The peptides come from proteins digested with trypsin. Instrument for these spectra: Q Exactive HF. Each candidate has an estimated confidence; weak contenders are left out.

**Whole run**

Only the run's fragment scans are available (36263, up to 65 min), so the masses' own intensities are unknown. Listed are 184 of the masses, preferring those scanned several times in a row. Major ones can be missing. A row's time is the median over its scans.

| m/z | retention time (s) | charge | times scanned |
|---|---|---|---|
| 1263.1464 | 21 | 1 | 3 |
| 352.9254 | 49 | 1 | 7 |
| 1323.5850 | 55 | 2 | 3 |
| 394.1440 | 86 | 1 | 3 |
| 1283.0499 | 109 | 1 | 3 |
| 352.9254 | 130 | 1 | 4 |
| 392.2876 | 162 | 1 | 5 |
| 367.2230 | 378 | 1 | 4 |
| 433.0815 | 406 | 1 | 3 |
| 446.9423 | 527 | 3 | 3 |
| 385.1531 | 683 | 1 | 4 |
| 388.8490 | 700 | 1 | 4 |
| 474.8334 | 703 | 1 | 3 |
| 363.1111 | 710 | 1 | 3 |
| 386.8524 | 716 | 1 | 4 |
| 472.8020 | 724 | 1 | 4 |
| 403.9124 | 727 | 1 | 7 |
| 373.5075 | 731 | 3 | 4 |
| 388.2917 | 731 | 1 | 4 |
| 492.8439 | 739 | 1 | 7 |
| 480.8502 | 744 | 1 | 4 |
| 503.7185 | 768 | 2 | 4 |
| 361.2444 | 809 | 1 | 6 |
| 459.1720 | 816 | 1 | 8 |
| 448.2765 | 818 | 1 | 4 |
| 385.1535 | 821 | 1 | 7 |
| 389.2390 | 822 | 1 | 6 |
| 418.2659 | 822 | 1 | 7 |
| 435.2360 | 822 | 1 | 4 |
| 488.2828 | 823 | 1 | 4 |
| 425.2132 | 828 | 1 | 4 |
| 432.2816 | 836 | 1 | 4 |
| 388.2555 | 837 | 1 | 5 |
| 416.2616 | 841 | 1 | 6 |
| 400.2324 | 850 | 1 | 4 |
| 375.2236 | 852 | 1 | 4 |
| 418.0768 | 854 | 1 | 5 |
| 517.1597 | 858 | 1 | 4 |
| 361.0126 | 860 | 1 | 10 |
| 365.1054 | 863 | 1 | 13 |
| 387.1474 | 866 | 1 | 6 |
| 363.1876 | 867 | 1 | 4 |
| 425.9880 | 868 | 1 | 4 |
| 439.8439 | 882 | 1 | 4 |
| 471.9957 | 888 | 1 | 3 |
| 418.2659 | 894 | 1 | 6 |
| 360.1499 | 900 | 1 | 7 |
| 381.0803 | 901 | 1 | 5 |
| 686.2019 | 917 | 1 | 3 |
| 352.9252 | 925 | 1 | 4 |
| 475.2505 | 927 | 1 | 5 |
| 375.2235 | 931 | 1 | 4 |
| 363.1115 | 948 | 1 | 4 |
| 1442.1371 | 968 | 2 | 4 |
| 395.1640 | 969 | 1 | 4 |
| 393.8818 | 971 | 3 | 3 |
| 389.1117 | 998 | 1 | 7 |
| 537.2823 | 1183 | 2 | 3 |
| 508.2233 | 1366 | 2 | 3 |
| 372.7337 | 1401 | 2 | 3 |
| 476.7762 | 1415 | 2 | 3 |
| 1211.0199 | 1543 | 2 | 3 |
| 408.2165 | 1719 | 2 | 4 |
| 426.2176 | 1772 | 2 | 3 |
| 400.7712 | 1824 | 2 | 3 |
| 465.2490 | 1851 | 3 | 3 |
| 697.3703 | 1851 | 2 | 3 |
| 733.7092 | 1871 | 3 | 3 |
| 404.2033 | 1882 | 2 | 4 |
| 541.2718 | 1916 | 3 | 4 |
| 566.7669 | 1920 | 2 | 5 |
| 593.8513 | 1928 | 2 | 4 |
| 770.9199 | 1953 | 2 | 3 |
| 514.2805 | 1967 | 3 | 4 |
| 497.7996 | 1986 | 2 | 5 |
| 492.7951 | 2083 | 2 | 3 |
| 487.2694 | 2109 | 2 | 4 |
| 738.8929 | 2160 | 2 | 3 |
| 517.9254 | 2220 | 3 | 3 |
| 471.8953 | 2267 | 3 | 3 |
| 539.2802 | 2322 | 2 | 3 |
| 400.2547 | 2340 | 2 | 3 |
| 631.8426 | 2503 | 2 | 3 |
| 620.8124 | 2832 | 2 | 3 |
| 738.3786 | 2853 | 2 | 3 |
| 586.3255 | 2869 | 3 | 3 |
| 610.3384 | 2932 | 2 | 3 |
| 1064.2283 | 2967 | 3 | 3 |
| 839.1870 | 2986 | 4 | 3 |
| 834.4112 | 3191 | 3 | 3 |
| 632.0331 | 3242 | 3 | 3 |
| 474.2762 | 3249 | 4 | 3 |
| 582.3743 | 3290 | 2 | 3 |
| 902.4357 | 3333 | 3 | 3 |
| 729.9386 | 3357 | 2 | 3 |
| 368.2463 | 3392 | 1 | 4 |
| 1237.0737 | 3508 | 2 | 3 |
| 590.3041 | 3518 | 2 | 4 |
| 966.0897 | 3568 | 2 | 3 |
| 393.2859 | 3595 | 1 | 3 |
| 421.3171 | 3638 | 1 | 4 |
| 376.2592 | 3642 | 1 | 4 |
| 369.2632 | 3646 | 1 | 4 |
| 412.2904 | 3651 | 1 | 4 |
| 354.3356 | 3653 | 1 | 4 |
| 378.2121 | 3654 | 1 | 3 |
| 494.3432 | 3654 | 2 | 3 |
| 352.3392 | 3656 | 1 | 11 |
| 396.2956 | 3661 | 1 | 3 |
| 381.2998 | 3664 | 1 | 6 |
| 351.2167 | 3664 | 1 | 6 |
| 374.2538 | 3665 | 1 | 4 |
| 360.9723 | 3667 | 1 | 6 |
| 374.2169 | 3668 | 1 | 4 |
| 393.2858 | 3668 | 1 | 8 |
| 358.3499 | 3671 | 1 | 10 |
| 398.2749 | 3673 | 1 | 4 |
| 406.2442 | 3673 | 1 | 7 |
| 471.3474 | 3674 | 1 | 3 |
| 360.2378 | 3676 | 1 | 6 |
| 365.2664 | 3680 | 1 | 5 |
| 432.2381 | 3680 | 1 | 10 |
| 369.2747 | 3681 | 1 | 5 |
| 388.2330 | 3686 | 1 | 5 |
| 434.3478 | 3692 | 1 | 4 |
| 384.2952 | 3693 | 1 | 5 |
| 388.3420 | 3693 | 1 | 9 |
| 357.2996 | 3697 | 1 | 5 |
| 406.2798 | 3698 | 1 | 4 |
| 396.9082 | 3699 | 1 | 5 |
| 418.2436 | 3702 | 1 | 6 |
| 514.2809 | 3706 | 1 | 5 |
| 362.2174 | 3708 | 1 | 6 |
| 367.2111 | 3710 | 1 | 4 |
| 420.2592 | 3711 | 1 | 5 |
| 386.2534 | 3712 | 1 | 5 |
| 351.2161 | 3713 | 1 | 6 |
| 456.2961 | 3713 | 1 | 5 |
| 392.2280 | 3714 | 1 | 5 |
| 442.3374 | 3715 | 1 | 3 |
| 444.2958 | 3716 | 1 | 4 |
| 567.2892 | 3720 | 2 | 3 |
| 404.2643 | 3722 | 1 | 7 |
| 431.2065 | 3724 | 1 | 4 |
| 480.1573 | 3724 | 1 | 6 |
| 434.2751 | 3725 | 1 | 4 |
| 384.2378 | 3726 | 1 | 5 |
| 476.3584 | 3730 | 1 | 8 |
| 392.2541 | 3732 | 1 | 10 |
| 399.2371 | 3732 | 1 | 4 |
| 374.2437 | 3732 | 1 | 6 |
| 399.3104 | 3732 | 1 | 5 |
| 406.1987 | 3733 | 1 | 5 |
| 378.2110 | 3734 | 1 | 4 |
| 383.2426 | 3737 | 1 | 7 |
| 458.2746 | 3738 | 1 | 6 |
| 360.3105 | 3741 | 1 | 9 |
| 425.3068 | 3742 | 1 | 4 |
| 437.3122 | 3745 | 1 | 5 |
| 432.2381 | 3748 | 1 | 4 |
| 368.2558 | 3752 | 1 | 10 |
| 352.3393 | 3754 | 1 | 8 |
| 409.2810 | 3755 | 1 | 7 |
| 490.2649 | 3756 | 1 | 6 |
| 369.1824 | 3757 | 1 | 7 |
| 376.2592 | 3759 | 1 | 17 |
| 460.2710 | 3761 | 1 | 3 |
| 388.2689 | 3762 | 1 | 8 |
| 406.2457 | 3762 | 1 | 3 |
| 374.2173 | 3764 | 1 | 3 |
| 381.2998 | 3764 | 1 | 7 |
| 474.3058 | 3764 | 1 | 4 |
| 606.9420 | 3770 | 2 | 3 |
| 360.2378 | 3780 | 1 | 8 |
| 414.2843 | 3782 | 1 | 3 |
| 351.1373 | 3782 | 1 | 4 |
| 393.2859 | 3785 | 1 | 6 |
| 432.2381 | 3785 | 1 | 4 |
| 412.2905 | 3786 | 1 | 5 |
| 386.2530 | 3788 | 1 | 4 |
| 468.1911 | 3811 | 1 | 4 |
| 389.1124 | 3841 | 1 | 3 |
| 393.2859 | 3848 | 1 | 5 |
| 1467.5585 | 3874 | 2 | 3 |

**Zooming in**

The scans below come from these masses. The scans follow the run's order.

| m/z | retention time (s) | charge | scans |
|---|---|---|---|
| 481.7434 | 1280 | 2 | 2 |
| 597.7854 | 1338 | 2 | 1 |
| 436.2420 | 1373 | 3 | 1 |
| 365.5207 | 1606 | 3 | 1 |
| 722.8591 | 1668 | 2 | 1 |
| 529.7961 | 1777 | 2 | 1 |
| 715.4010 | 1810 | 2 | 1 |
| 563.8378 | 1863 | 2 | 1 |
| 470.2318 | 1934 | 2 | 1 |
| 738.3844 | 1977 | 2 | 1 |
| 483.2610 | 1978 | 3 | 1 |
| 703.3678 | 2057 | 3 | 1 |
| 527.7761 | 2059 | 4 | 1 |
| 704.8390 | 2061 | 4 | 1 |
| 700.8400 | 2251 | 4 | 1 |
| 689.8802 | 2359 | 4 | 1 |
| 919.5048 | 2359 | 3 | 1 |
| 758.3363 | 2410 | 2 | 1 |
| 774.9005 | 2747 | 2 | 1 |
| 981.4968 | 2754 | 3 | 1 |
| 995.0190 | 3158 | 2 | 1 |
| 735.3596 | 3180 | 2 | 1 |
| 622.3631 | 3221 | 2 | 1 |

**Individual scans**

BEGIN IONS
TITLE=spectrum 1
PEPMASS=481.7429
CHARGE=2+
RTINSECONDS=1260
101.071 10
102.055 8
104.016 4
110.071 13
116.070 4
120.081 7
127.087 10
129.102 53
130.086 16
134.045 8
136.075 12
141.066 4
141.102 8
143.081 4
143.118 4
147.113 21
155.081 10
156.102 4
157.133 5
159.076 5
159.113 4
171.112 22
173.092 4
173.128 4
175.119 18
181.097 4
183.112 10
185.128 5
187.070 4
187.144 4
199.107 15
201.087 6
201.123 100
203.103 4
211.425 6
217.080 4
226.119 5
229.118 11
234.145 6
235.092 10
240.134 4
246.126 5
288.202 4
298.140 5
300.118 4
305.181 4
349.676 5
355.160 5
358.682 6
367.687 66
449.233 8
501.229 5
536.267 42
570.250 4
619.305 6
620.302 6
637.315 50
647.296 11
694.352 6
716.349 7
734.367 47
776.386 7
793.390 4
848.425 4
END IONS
ID: DLPTSGSASK
Confidence: secure, 99%
Peak identities: 129.102: y1-H2O+, 130.086: y1-NH3+, 141.066: internal SA-H2O, 147.113: y1+, 159.076: internal SA, 171.112: internal PT-CO, 181.097: internal PT-H2O, 199.107: internal PT, 201.123: a2+, 229.118: b2+, 234.145: y2+, 305.181: y3+, 358.682: y8-H2O++, 367.687: y8++, 449.233: y5+, 501.229: internal PTSGSA, 536.267: y6+, 619.305: y7-H2O+, 637.315: y7+, 716.349: y8-H2O+, 734.367: y8+

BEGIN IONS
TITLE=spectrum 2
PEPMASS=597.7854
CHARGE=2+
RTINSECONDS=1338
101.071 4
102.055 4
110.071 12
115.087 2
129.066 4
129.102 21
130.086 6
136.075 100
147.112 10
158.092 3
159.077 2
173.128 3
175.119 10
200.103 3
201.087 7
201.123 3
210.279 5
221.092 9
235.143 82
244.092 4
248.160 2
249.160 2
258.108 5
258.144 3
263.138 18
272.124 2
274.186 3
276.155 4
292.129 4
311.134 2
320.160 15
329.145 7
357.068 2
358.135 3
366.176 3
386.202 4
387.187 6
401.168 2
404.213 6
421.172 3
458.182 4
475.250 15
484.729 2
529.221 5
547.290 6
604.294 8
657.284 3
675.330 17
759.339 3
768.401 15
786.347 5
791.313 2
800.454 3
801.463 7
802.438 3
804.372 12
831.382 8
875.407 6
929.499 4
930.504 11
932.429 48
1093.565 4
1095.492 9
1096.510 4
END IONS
ID: not identified

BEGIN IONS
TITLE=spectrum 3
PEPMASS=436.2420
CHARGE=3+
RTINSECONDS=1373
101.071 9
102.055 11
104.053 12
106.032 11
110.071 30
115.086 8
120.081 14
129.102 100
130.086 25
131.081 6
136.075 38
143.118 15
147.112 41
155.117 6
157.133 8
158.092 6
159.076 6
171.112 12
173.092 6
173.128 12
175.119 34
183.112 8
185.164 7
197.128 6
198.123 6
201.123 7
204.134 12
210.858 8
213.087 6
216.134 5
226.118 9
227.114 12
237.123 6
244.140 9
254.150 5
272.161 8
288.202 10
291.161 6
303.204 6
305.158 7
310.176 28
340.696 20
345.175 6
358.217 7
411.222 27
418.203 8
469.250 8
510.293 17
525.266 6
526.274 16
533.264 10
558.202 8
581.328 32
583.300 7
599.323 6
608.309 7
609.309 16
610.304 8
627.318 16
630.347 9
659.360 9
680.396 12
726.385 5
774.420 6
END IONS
ID: SRPQGTVAVTYK
Confidence: secure, 99%
Peak identities: 101.071: immonium Q, 129.102: y1-H2O+, 130.086: y1-NH3+, 136.075: immonium Y, 147.112: y1+, 227.114: b2-NH3+, 244.140: b2+, 254.150: internal TVA-H2O, 272.161: internal TVA, 305.158: b6-H2O++, 310.176: y2+, 411.222: y3+, 469.250: b4+, 510.293: y4+, 526.274: b5+, 581.328: y5+, 599.323: a6+, 609.309: b6-H2O+, 627.318: b6+, 680.396: y6+, 726.385: b7+

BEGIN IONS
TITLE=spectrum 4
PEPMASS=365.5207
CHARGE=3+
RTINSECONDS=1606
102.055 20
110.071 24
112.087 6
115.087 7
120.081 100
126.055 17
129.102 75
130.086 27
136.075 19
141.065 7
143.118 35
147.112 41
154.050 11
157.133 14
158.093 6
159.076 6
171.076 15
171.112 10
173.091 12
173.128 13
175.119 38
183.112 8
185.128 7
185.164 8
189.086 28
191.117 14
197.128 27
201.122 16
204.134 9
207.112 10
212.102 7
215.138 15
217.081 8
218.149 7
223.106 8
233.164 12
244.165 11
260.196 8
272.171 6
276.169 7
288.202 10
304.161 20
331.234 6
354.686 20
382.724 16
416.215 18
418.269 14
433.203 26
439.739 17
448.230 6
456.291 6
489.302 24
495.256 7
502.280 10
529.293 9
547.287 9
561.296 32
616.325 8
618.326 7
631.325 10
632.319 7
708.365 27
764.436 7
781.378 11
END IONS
ID: SEGLFKEER
Confidence: secure, 99%
Peak identities: 102.055: immonium E, 112.087: immonium R-NH3, 120.081: immonium F, 158.093: y1-NH3+, 175.119: y1+, 189.086: a2+, 217.081: b2+, 304.161: y2+, 354.686: y5++, 433.203: y3+, 439.739: y7++, 495.256: y8-H2O++, 561.296: y4+, 708.365: y5+

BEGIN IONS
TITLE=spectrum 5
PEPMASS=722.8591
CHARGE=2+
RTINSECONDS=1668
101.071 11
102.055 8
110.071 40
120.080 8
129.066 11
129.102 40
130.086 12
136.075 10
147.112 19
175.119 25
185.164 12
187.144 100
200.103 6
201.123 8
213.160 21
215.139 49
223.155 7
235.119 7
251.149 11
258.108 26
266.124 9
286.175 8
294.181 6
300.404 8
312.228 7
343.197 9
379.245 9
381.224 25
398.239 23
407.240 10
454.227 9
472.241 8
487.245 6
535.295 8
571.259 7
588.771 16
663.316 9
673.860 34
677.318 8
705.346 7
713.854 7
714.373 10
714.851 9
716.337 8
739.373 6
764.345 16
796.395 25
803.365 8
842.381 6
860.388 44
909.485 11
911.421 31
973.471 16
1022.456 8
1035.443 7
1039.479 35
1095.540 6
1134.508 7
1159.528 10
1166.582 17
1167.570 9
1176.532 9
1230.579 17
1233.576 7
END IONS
ID: TIAGEIGSSTM[Oxidation]PHK
Confidence: secure, 99%
Peak identities: 101.071: internal AG-CO, 102.055: immonium E, 110.071: immonium H, 129.066: internal AG, 129.102: y1-H2O+, 130.086: y1-NH3+, 147.112: y1+, 187.144: a2+, 215.139: b2+, 235.119: internal PH, 258.108: internal AGE, 286.175: b3+, 343.197: b4+, 381.224: y3+, 454.227: b5-H2O+, 472.241: b5+, 487.245: y9++, 571.259: y11-H2O++, 663.316: y13-H2O++, 713.854: precursor-H2O++, 716.337: y6+, 739.373: y7-CH4SO+, 796.395: y8-CH4SO+, 803.365: y7+, 842.381: y8-H2O+, 860.388: y8+, 973.471: y9+, 1095.540: y11-CH4SO+, 1159.528: y11+, 1166.582: y12-CH4SO+, 1230.579: y12+

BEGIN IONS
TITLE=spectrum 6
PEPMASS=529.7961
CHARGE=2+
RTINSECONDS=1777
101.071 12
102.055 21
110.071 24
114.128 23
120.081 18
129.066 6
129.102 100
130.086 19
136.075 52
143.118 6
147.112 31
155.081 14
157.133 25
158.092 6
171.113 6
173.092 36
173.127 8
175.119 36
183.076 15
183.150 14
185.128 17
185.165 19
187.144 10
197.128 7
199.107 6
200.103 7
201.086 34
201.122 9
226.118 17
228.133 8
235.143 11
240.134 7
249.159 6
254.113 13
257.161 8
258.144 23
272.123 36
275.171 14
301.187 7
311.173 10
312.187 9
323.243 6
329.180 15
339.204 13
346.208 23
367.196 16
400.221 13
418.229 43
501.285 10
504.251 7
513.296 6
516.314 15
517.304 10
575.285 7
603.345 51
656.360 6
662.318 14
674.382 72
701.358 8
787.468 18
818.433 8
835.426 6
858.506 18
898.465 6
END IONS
ID: EAALASGLAQK
Confidence: secure, 99%
Peak identities: 101.071: immonium Q, 102.055: a1+, 129.102: y1-H2O+, 130.086: y1-NH3+, 143.118: internal GL-CO, 147.112: y1+, 157.133: internal AL-CO, 171.113: internal GL, 173.092: a2+, 183.076: b2-H2O+, 185.128: internal AL, 200.103: internal AQ, 201.086: b2+, 254.113: b3-H2O+, 257.161: y2-H2O+, 258.144: y2-NH3+, 272.123: b3+, 275.171: y2+, 329.180: y3-NH3+, 346.208: y3+, 367.196: b4-H2O+, 516.314: y5+, 603.345: y6+, 674.382: y7+, 787.468: y8+, 858.506: y9+

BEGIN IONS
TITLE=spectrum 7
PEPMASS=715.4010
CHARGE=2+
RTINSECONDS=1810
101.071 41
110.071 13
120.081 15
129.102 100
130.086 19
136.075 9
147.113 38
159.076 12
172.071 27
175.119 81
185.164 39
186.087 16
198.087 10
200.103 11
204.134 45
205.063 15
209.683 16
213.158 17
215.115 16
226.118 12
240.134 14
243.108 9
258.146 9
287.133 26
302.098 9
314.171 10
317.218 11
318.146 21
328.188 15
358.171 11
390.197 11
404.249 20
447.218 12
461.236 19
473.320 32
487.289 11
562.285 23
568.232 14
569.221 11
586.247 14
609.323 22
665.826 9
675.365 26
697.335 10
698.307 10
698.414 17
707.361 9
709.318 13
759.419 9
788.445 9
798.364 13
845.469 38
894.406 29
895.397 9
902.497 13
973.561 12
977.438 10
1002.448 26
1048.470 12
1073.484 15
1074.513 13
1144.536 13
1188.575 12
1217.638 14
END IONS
ID: LVDEKGGEVVSIGK
Confidence: secure, 99%
Peak identities: 129.102: y1-H2O+, 130.086: y1-NH3+, 147.113: y1+, 185.164: a2+, 204.134: y2+, 213.158: b2+, 240.134: internal SIG-H2O, 258.146: internal SIG, 317.218: y3+, 328.188: b3+, 404.249: y4+, 487.289: y10++, 609.323: y12++, 788.445: y8+, 845.469: y9+, 973.561: y10+, 1217.638: y12+

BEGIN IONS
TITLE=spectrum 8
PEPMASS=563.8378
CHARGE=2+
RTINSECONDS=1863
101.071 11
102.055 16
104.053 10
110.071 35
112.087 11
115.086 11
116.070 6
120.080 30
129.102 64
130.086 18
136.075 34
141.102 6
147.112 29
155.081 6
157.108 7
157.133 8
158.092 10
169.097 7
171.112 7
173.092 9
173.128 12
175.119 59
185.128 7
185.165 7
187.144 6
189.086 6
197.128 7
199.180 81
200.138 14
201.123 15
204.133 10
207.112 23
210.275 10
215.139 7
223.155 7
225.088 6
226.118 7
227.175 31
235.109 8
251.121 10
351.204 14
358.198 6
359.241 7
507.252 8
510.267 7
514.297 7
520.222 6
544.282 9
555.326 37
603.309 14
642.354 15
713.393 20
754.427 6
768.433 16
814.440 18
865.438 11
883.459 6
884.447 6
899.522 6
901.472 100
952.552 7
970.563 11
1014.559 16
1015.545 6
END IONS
ID: RALINAELAR
Confidence: probable, 90%
Peak identities: 102.055: immonium E, 112.087: immonium R-NH3, 157.108: y1-H2O+, 158.092: y1-NH3+, 175.119: y1+, 359.241: y3+, 555.326: precursor-NH3++, 768.433: b7+, 899.522: y8+, 952.552: b9+, 970.563: y9+
Apparently also in the isolation window: ILSTAQRPLE (2+), giving 227.175: b2+, 358.198: y3+, 514.297: y4+, 642.354: y5+, 713.393: y6+, 814.440: y7+, 901.472: y8+, 1014.559: y9+

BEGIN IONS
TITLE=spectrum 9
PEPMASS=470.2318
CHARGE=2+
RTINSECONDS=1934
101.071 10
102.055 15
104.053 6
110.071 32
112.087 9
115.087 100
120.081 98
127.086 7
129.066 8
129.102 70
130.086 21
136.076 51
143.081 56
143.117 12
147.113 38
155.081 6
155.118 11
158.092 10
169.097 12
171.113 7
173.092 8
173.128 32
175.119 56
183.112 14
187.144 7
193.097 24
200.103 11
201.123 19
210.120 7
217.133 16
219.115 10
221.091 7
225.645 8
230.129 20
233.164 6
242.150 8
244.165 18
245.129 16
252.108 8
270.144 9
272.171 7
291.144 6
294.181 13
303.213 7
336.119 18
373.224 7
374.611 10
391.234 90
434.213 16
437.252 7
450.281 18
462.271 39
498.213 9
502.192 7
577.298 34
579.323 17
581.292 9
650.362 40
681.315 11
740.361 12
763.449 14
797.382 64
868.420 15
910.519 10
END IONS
ID: AAGYDAPFK
Confidence: secure, 99%
Peak identities: 101.071: internal AG-CO, 115.087: a2+, 120.081: immonium F, 129.066: internal AG, 129.102: y1-H2O+, 130.086: y1-NH3+, 136.076: immonium Y, 143.081: b2+, 147.113: y1+, 169.097: internal AP, 193.097: internal GY-CO, 200.103: b3+, 217.133: internal PF-CO, 221.091: internal GY, 245.129: internal PF, 294.181: y2+, 336.119: internal GYD, 373.224: y3-H2O+, 391.234: y3+, 462.271: y4+, 577.298: y5+, 740.361: y6+, 797.382: y7+, 868.420: y8+
Apparently also in the isolation window: M[Oxidation]VNHFIAEFKR (3+), giving 175.119: y1+, 303.213: y2+, 450.281: y3+, 498.213: b4+, 579.323: y4+, 650.362: y5+, 763.449: y6+, 910.519: y7+

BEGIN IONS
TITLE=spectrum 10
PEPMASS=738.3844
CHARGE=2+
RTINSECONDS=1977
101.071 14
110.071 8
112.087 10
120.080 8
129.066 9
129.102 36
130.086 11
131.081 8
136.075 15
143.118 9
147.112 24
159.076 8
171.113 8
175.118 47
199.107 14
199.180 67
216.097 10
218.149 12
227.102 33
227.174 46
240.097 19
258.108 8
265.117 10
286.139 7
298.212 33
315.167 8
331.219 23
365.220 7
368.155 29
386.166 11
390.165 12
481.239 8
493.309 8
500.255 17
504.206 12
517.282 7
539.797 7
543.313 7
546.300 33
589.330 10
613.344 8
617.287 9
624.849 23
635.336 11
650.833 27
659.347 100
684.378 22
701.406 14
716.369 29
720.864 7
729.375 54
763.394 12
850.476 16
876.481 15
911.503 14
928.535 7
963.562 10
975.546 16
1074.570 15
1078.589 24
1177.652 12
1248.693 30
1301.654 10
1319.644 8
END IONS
ID: GTPEYNIALGERR
Confidence: secure, 99%
Peak identities: 112.087: immonium R-NH3, 131.081: a2+, 136.075: immonium Y, 159.076: b2+, 175.118: y1+, 298.212: internal IAL, 331.219: y2+, 390.165: internal PEY, 500.255: y4-NH3+, 504.206: internal PEYN, 517.282: y4+, 546.300: y9++, 613.344: y5-NH3+, 617.287: internal PEYNI, 650.833: y11-NH3++, 659.347: y11++, 684.378: y6-NH3+, 701.406: y6+, 729.375: precursor-H2O++, 911.503: y8-NH3+, 928.535: y8+, 1074.570: y9-NH3+, 1301.654: b12+

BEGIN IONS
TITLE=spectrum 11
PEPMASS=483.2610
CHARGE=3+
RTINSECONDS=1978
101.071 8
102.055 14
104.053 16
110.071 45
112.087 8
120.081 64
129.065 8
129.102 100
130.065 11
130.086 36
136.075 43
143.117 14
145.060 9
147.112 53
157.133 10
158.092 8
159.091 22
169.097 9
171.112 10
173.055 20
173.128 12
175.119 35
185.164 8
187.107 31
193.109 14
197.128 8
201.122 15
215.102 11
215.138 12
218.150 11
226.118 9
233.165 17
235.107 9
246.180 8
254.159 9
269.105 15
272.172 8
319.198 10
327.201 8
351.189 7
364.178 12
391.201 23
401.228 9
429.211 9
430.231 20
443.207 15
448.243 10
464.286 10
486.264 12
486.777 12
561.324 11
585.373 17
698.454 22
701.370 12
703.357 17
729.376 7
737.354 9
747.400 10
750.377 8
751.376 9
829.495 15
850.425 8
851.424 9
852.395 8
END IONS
ID: RPFKGDWLETAK
Confidence: secure, 99%
Peak identities: 102.055: immonium E, 112.087: immonium R-NH3, 120.081: immonium F, 129.102: y1-H2O+, 130.086: y1-NH3+, 147.112: y1+, 159.091: immonium W, 218.150: y2+, 254.159: b2+, 319.198: y3+, 351.189: b6++, 401.228: b3+, 429.211: internal WLE, 430.231: y4-H2O+, 448.243: y4+, 561.324: y5+, 701.370: b6+, 747.400: y6+

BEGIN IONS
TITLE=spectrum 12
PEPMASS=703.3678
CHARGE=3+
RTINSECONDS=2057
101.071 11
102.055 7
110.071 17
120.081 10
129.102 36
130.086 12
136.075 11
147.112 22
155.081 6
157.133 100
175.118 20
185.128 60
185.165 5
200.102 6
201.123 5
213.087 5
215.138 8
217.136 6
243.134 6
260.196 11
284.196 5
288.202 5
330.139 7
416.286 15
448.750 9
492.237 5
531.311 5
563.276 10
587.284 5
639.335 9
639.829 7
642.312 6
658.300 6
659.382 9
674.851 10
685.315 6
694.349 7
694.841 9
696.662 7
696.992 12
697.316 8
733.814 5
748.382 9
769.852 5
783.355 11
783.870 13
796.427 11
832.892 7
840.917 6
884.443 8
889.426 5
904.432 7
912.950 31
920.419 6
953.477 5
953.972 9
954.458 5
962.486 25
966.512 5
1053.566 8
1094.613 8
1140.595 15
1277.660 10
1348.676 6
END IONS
ID: AIVGSNAFAHSSGIHQDGVLK
Confidence: secure, 99%
Peak identities: 101.071: immonium Q, 110.071: immonium H, 120.081: immonium F, 129.102: y1-H2O+, 130.086: y1-NH3+, 147.112: y1+, 157.133: a2+, 185.128: b2+, 260.196: y2+, 284.196: b3+, 330.139: internal GSNA, 416.286: y4+, 531.311: y5+, 563.276: b12-NH3++, 639.335: y12++, 674.851: y13++, 748.382: y14++, 796.427: y7+, 840.917: y16++, 884.443: y17++, 904.432: y18-NH3++, 912.950: y18++, 953.477: y19-H2O++, 953.972: y19-NH3++, 962.486: y19++, 1053.566: y10+, 1140.595: y11+, 1277.660: y12+, 1348.676: y13+

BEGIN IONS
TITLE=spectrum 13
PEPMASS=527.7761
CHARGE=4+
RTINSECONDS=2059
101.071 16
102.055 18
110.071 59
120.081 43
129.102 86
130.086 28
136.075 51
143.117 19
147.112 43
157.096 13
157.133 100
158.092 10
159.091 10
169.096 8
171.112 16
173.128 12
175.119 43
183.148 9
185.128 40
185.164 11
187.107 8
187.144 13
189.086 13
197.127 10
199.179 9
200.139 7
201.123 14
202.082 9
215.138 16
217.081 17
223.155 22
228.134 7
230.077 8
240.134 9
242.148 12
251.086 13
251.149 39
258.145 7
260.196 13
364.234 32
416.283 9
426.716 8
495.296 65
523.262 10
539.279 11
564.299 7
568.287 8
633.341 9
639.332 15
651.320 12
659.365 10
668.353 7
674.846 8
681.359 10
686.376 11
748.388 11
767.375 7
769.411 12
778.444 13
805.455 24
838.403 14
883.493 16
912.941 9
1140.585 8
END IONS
Same neutral mass as scan 12, in a different charge state and at about the same time. Recurring here: that scan's y1+, y2+, y4+, y11+, y12++, y13++, y14++ and y18++.
ID: AIVGSNAFAHSSGIHQDGVLK
Confidence: secure, 99%
Peak identities: 101.071: immonium Q, 110.071: immonium H, 120.081: immonium F, 129.102: y1-H2O+, 130.086: y1-NH3+, 147.112: y1+, 157.133: a2+, 185.128: b2+, 240.134: internal SGI-H2O, 258.145: internal SGI, 260.196: y2+, 416.283: y4+, 523.262: precursor-H2O++++, 639.332: y12++, 659.365: y6+, 674.846: y13++, 748.388: y14++, 838.403: b17-NH3++, 912.941: y18++, 1140.585: y11+

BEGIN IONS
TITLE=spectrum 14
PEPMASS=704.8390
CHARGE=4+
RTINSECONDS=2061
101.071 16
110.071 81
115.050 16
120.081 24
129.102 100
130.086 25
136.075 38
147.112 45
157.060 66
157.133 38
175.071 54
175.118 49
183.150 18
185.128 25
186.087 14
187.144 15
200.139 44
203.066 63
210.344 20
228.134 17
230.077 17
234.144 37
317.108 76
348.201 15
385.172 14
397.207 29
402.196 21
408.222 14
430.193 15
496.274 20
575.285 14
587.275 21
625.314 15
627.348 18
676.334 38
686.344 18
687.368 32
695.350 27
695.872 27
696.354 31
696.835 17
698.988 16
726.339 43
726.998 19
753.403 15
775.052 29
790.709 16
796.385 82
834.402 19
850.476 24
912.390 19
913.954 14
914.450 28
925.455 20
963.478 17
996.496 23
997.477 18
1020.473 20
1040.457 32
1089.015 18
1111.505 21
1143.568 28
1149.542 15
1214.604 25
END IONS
ID: SDNLPLHENGM[Oxidation]QIHAFAGDKQ[Deamidated]VYSK
Confidence: probable, 95%
Peak identities: 101.071: immonium Q, 110.071: immonium H, 120.081: immonium F, 129.102: y1-H2O+, 130.086: y1-NH3+, 136.075: immonium Y, 147.112: y1+, 175.071: a2+, 200.139: internal NL-CO, 203.066: b2+, 228.134: internal NL, 230.077: internal DN, 234.144: y2+, 317.108: b3+, 348.201: internal PLH, 397.207: y3+, 402.196: a4+, 430.193: b4+, 496.274: y4+, 625.314: y5+, 676.334: y12++, 726.339: y19+++, 796.385: y21+++, 925.455: y8+, 996.496: y9+, 1020.473: b9+, 1089.015: y19++, 1143.568: y10+, 1214.604: y11+

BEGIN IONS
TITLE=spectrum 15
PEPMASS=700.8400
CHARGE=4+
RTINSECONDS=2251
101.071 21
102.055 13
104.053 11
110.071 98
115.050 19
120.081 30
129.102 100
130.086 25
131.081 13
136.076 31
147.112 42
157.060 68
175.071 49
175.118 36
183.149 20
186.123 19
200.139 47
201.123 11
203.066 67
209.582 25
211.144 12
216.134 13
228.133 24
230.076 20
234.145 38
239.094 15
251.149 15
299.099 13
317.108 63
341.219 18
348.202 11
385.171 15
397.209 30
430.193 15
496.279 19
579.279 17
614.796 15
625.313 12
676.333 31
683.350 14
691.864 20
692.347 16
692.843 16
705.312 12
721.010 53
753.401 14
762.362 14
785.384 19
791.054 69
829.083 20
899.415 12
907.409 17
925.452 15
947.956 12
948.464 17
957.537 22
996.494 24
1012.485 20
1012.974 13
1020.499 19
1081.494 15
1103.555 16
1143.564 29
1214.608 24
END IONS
Relative to scan 14, the neutral mass is about 16.00 Da lighter. Shared peaks include that scan's y3+, y4+, y5+, y8+, y9+, y10+, y11+ and y12++. Moved by the same mass, divided by the ion's charge: scan 14's y19+++ to 721.010, y21+++ to 791.054.
ID: SDNLPLHENGMQIHAFAGDKQ[Deamidated]VYSK
Confidence: secure, 98%
Peak identities: 101.071: immonium Q, 102.055: immonium E, 104.053: immonium M, 110.071: immonium H, 120.081: immonium F, 129.102: y1-H2O+, 130.086: y1-NH3+, 136.076: immonium Y, 147.112: y1+, 175.071: a2+, 183.149: internal LP-CO, 200.139: internal NL-CO, 203.066: b2+, 211.144: internal LP, 216.134: y2-H2O+, 228.133: internal NL, 230.076: internal DN, 234.145: y2+, 251.149: internal LH, 299.099: b3-H2O+, 317.108: b3+, 348.202: internal PLH, 397.209: y3+, 430.193: b4+, 496.279: y4+, 625.313: y5+, 676.333: y12++, 721.010: y19+++, 753.401: y6+, 791.054: y21+++, 925.452: y8+, 947.956: y17++, 948.464: y17++ M+1, 996.494: y9+, 1012.485: y18++, 1143.564: y10+, 1214.608: y11+

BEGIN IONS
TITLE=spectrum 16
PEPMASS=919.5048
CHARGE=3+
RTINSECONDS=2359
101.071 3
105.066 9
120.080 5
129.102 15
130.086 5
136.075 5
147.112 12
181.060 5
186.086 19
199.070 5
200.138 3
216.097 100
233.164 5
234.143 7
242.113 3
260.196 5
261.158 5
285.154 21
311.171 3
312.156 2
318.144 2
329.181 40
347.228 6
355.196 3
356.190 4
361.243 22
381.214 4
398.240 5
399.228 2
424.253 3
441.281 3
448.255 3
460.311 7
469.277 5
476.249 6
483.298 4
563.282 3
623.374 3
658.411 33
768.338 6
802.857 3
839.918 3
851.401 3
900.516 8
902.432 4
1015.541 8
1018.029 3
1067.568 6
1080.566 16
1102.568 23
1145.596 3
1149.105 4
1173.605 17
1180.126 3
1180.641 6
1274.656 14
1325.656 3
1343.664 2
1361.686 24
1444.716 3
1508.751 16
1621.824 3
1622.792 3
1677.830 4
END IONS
ID: no confident match

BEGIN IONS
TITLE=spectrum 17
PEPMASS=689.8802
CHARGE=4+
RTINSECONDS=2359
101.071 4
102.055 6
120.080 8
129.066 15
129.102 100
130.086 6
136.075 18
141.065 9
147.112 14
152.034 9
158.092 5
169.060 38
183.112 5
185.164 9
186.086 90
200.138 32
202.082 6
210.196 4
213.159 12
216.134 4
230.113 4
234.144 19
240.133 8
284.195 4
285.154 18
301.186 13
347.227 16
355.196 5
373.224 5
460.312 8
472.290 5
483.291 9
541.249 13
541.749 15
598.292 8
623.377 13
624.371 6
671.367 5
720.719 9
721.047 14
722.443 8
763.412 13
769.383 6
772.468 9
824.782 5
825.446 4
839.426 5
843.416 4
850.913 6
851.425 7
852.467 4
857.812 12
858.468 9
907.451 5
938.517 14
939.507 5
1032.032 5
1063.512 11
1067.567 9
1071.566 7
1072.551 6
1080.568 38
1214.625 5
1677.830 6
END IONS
ID: not identified

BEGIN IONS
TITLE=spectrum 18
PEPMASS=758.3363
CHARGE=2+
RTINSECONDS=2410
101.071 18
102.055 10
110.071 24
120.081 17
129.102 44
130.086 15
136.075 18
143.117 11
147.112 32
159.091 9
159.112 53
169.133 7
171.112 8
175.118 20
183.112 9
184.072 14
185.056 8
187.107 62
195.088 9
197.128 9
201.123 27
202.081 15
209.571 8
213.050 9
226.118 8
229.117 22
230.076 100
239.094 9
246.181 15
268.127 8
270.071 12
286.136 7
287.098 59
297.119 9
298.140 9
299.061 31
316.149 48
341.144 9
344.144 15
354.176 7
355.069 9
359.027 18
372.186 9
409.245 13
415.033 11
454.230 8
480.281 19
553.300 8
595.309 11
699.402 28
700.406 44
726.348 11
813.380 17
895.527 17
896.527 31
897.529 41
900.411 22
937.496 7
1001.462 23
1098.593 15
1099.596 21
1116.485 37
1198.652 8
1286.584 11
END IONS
ID: NDGLDTSSMDAYVK
Confidence: secure, 99%
Peak identities: 129.102: y1-H2O+, 130.086: y1-NH3+, 136.075: immonium Y, 147.112: y1+, 202.081: a2+, 213.050: b2-NH3+, 230.076: b2+, 246.181: y2+, 270.071: b3-NH3+, 286.136: internal DGL, 287.098: b3+, 409.245: y3+, 480.281: y4+, 595.309: y5+, 726.348: y6+, 813.380: y7+, 900.411: y8+, 1001.462: y9+, 1116.485: y10+, 1286.584: y12+

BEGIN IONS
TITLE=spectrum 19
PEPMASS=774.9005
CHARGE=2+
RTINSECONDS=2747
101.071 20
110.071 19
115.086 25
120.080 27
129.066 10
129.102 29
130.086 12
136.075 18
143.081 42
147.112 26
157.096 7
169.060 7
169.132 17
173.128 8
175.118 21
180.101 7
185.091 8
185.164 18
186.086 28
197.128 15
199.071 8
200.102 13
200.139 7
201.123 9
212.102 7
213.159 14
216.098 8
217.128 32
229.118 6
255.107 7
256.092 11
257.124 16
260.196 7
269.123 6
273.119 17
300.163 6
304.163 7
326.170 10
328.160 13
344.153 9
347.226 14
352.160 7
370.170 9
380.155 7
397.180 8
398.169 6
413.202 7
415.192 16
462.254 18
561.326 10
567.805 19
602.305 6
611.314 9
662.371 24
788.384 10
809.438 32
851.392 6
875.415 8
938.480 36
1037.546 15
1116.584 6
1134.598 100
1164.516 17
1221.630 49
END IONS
ID: AAGQSPLDYTVEGLK
Confidence: secure, 99%
Peak identities: 101.071: immonium Q, 115.086: a2+, 129.066: internal AG, 129.102: y1-H2O+, 130.086: y1-NH3+, 136.075: immonium Y, 143.081: b2+, 147.112: y1+, 157.096: internal SP-CO, 173.128: internal TV-CO, 185.091: internal SP, 186.086: internal GQ, 200.102: b3+, 201.123: internal TV, 216.098: internal QS, 229.118: internal LD, 255.107: internal GQS-H2O, 257.124: internal AGQ, 260.196: y2+, 273.119: internal GQS, 300.163: a4+, 326.170: internal PLD, 328.160: b4+, 344.153: internal AGQS, 370.170: internal GQSP, 397.180: b5-H2O+, 398.169: b5-NH3+, 413.202: internal SPLD, 415.192: b5+, 567.805: y10++, 611.314: y11++, 809.438: y7+, 1037.546: y9+, 1116.584: y10-H2O+, 1134.598: y10+, 1221.630: y11+

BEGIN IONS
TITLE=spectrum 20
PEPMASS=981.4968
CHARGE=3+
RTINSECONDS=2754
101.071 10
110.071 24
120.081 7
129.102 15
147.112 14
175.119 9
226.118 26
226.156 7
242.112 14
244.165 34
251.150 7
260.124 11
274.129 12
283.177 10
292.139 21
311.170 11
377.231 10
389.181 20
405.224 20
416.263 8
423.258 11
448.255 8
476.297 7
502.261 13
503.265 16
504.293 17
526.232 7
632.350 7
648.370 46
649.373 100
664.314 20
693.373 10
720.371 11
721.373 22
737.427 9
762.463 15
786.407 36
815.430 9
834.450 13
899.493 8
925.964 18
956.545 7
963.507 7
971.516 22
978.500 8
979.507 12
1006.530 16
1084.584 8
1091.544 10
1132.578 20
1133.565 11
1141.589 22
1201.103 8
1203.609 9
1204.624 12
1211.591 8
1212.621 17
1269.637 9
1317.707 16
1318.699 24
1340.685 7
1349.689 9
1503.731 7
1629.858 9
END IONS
ID: QSQQAGIAM[Oxidation]PQVAIYHAPDINAFATGAR
Confidence: probable, 90%
Peak identities: 101.071: a1+, 110.071: immonium H, 120.081: immonium F, 175.119: y1+, 526.232: b5-NH3+, 693.373: y7+, 1006.530: y19++, 1132.578: y11+, 1203.609: y12+, 1340.685: y13+, 1503.731: y14+
Apparently also in the isolation window: GPHLVQSDGTVPFWAHAGNAIPSADQIR (3+), giving 292.139: b3+, 405.224: b4+, 416.263: y3+, 504.293: b5+, 632.350: b6+, 899.493: y8+, 1084.584: y10+, 1349.689: y13+

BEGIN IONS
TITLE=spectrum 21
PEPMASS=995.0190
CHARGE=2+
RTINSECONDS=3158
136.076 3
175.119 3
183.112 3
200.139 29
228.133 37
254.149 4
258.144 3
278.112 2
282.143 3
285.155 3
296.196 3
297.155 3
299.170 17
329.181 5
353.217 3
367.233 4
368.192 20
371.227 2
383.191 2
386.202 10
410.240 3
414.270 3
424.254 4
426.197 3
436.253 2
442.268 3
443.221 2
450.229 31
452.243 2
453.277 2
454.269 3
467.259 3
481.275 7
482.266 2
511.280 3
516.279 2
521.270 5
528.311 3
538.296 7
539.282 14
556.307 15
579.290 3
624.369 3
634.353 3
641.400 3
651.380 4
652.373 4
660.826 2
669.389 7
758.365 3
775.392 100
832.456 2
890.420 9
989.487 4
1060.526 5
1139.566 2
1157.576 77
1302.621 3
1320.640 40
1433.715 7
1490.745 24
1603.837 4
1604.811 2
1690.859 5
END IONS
ID: NIASLGIYPAVDPLDSTSR
Confidence: secure, 99%
Peak identities: 136.076: immonium Y, 175.119: y1+, 200.139: a2+, 228.133: b2+, 258.144: internal SLG, 282.143: b3-NH3+, 299.170: b3+, 329.181: internal ASLG, 368.192: b4-H2O+, 371.227: internal SLGI, 383.191: internal PAVD, 386.202: b4+, 450.229: y4+, 481.275: b5-H2O+, 528.311: a6+, 538.296: b6-H2O+, 539.282: b6-NH3+, 556.307: b6+, 579.290: y11++, 641.400: a7+, 651.380: b7-H2O+, 660.826: y12++, 669.389: b7+, 758.365: y7-NH3+, 775.392: y7+, 832.456: b8+, 890.420: y8+, 989.487: y9+, 1060.526: y10+, 1139.566: y11-H2O+, 1157.576: y11+, 1302.621: y12-H2O+, 1320.640: y12+, 1433.715: y13+, 1490.745: y14+, 1603.837: y15+, 1690.859: y16+

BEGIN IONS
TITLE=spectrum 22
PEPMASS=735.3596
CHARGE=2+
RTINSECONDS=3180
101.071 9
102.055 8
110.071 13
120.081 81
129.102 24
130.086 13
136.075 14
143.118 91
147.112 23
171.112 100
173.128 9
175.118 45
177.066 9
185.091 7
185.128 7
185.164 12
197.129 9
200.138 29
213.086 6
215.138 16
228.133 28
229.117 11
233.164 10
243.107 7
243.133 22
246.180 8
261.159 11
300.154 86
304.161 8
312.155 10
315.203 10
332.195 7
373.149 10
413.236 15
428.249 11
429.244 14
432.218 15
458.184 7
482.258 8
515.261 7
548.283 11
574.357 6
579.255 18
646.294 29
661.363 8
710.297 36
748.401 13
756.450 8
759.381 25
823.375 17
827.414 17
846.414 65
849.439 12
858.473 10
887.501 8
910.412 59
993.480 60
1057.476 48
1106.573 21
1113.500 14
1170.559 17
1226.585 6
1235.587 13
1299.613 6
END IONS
ID: AVELFSLMM[Oxidation]QER
Confidence: secure, 98%
Peak identities: 101.071: immonium Q, 102.055: immonium E, 120.081: immonium F, 143.118: a2+, 171.112: b2+, 175.118: y1+, 215.138: internal EL-CO, 229.117: internal VE, 233.164: internal LF-CO, 243.133: internal EL, 261.159: internal LF, 300.154: b3+, 304.161: y2+, 413.236: b4+, 432.218: y3+, 579.255: y4+, 646.294: y5-CH4SO+, 710.297: y5+, 759.381: y6-CH4SO+, 823.375: y6+, 846.414: y7-CH4SO+, 910.412: y7+, 993.480: y8-CH4SO+, 1057.476: y8+, 1170.559: y9+, 1299.613: y10+

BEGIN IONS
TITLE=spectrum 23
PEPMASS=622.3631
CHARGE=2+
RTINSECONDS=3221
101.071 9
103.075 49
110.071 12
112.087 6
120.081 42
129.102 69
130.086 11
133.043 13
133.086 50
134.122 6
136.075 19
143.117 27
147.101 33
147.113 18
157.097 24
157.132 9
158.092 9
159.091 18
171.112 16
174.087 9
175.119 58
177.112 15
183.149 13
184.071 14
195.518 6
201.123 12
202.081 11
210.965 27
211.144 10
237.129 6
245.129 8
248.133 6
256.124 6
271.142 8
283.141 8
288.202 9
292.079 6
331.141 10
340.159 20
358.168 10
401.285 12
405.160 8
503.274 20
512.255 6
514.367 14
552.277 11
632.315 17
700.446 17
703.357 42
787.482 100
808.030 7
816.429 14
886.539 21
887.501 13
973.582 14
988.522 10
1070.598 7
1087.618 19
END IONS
ID: GVNSVSWLLIR
Confidence: secure, 99%
Peak identities: 112.087: immonium R-NH3, 129.102: a2+, 157.097: b2+, 158.092: y1-NH3+, 159.091: immonium W, 174.087: internal NS-CO, 175.119: y1+, 184.071: internal NS-H2O, 202.081: internal NS, 271.142: b3+, 288.202: y2+, 340.159: b4-H2O+, 358.168: b4+, 401.285: y3+, 514.367: y4+, 700.446: y5+, 787.482: y6+, 886.539: y7+, 973.582: y8+, 1070.598: y9-NH3+, 1087.618: y9+

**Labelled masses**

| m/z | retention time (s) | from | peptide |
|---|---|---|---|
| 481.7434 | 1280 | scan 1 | DLPTSGSASK |
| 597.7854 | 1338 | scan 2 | not assigned |
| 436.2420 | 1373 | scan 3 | SRPQGTVAVTYK |
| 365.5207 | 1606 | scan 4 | SEGLFKEER |
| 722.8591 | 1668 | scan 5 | TIAGEIGSSTM[Oxidation]PHK |
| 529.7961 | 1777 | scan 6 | EAALASGLAQK |
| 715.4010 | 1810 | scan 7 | LVDEKGGEVVSIGK |
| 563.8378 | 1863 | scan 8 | RALINAELAR |
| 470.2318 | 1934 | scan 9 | AAGYDAPFK |
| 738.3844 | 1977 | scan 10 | GTPEYNIALGERR |
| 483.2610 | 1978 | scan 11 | RPFKGDWLETAK |
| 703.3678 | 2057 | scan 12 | AIVGSNAFAHSSGIHQDGVLK |
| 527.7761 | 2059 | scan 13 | AIVGSNAFAHSSGIHQDGVLK |
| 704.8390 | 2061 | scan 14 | SDNLPLHENGM[Oxidation]QIHAFAGDKQ[Deamidated]VYSK |
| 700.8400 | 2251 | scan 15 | SDNLPLHENGMQIHAFAGDKQ[Deamidated]VYSK |
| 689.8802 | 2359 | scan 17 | not assigned |
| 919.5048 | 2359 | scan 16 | not assigned |
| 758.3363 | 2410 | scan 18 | NDGLDTSSMDAYVK |
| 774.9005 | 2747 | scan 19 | AAGQSPLDYTVEGLK |
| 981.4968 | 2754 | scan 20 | QSQQAGIAM[Oxidation]PQVAIYHAPDINAFATGAR |
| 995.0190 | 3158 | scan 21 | NIASLGIYPAVDPLDSTSR |
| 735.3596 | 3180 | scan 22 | AVELFSLMM[Oxidation]QER |
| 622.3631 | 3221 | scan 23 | GVNSVSWLLIR |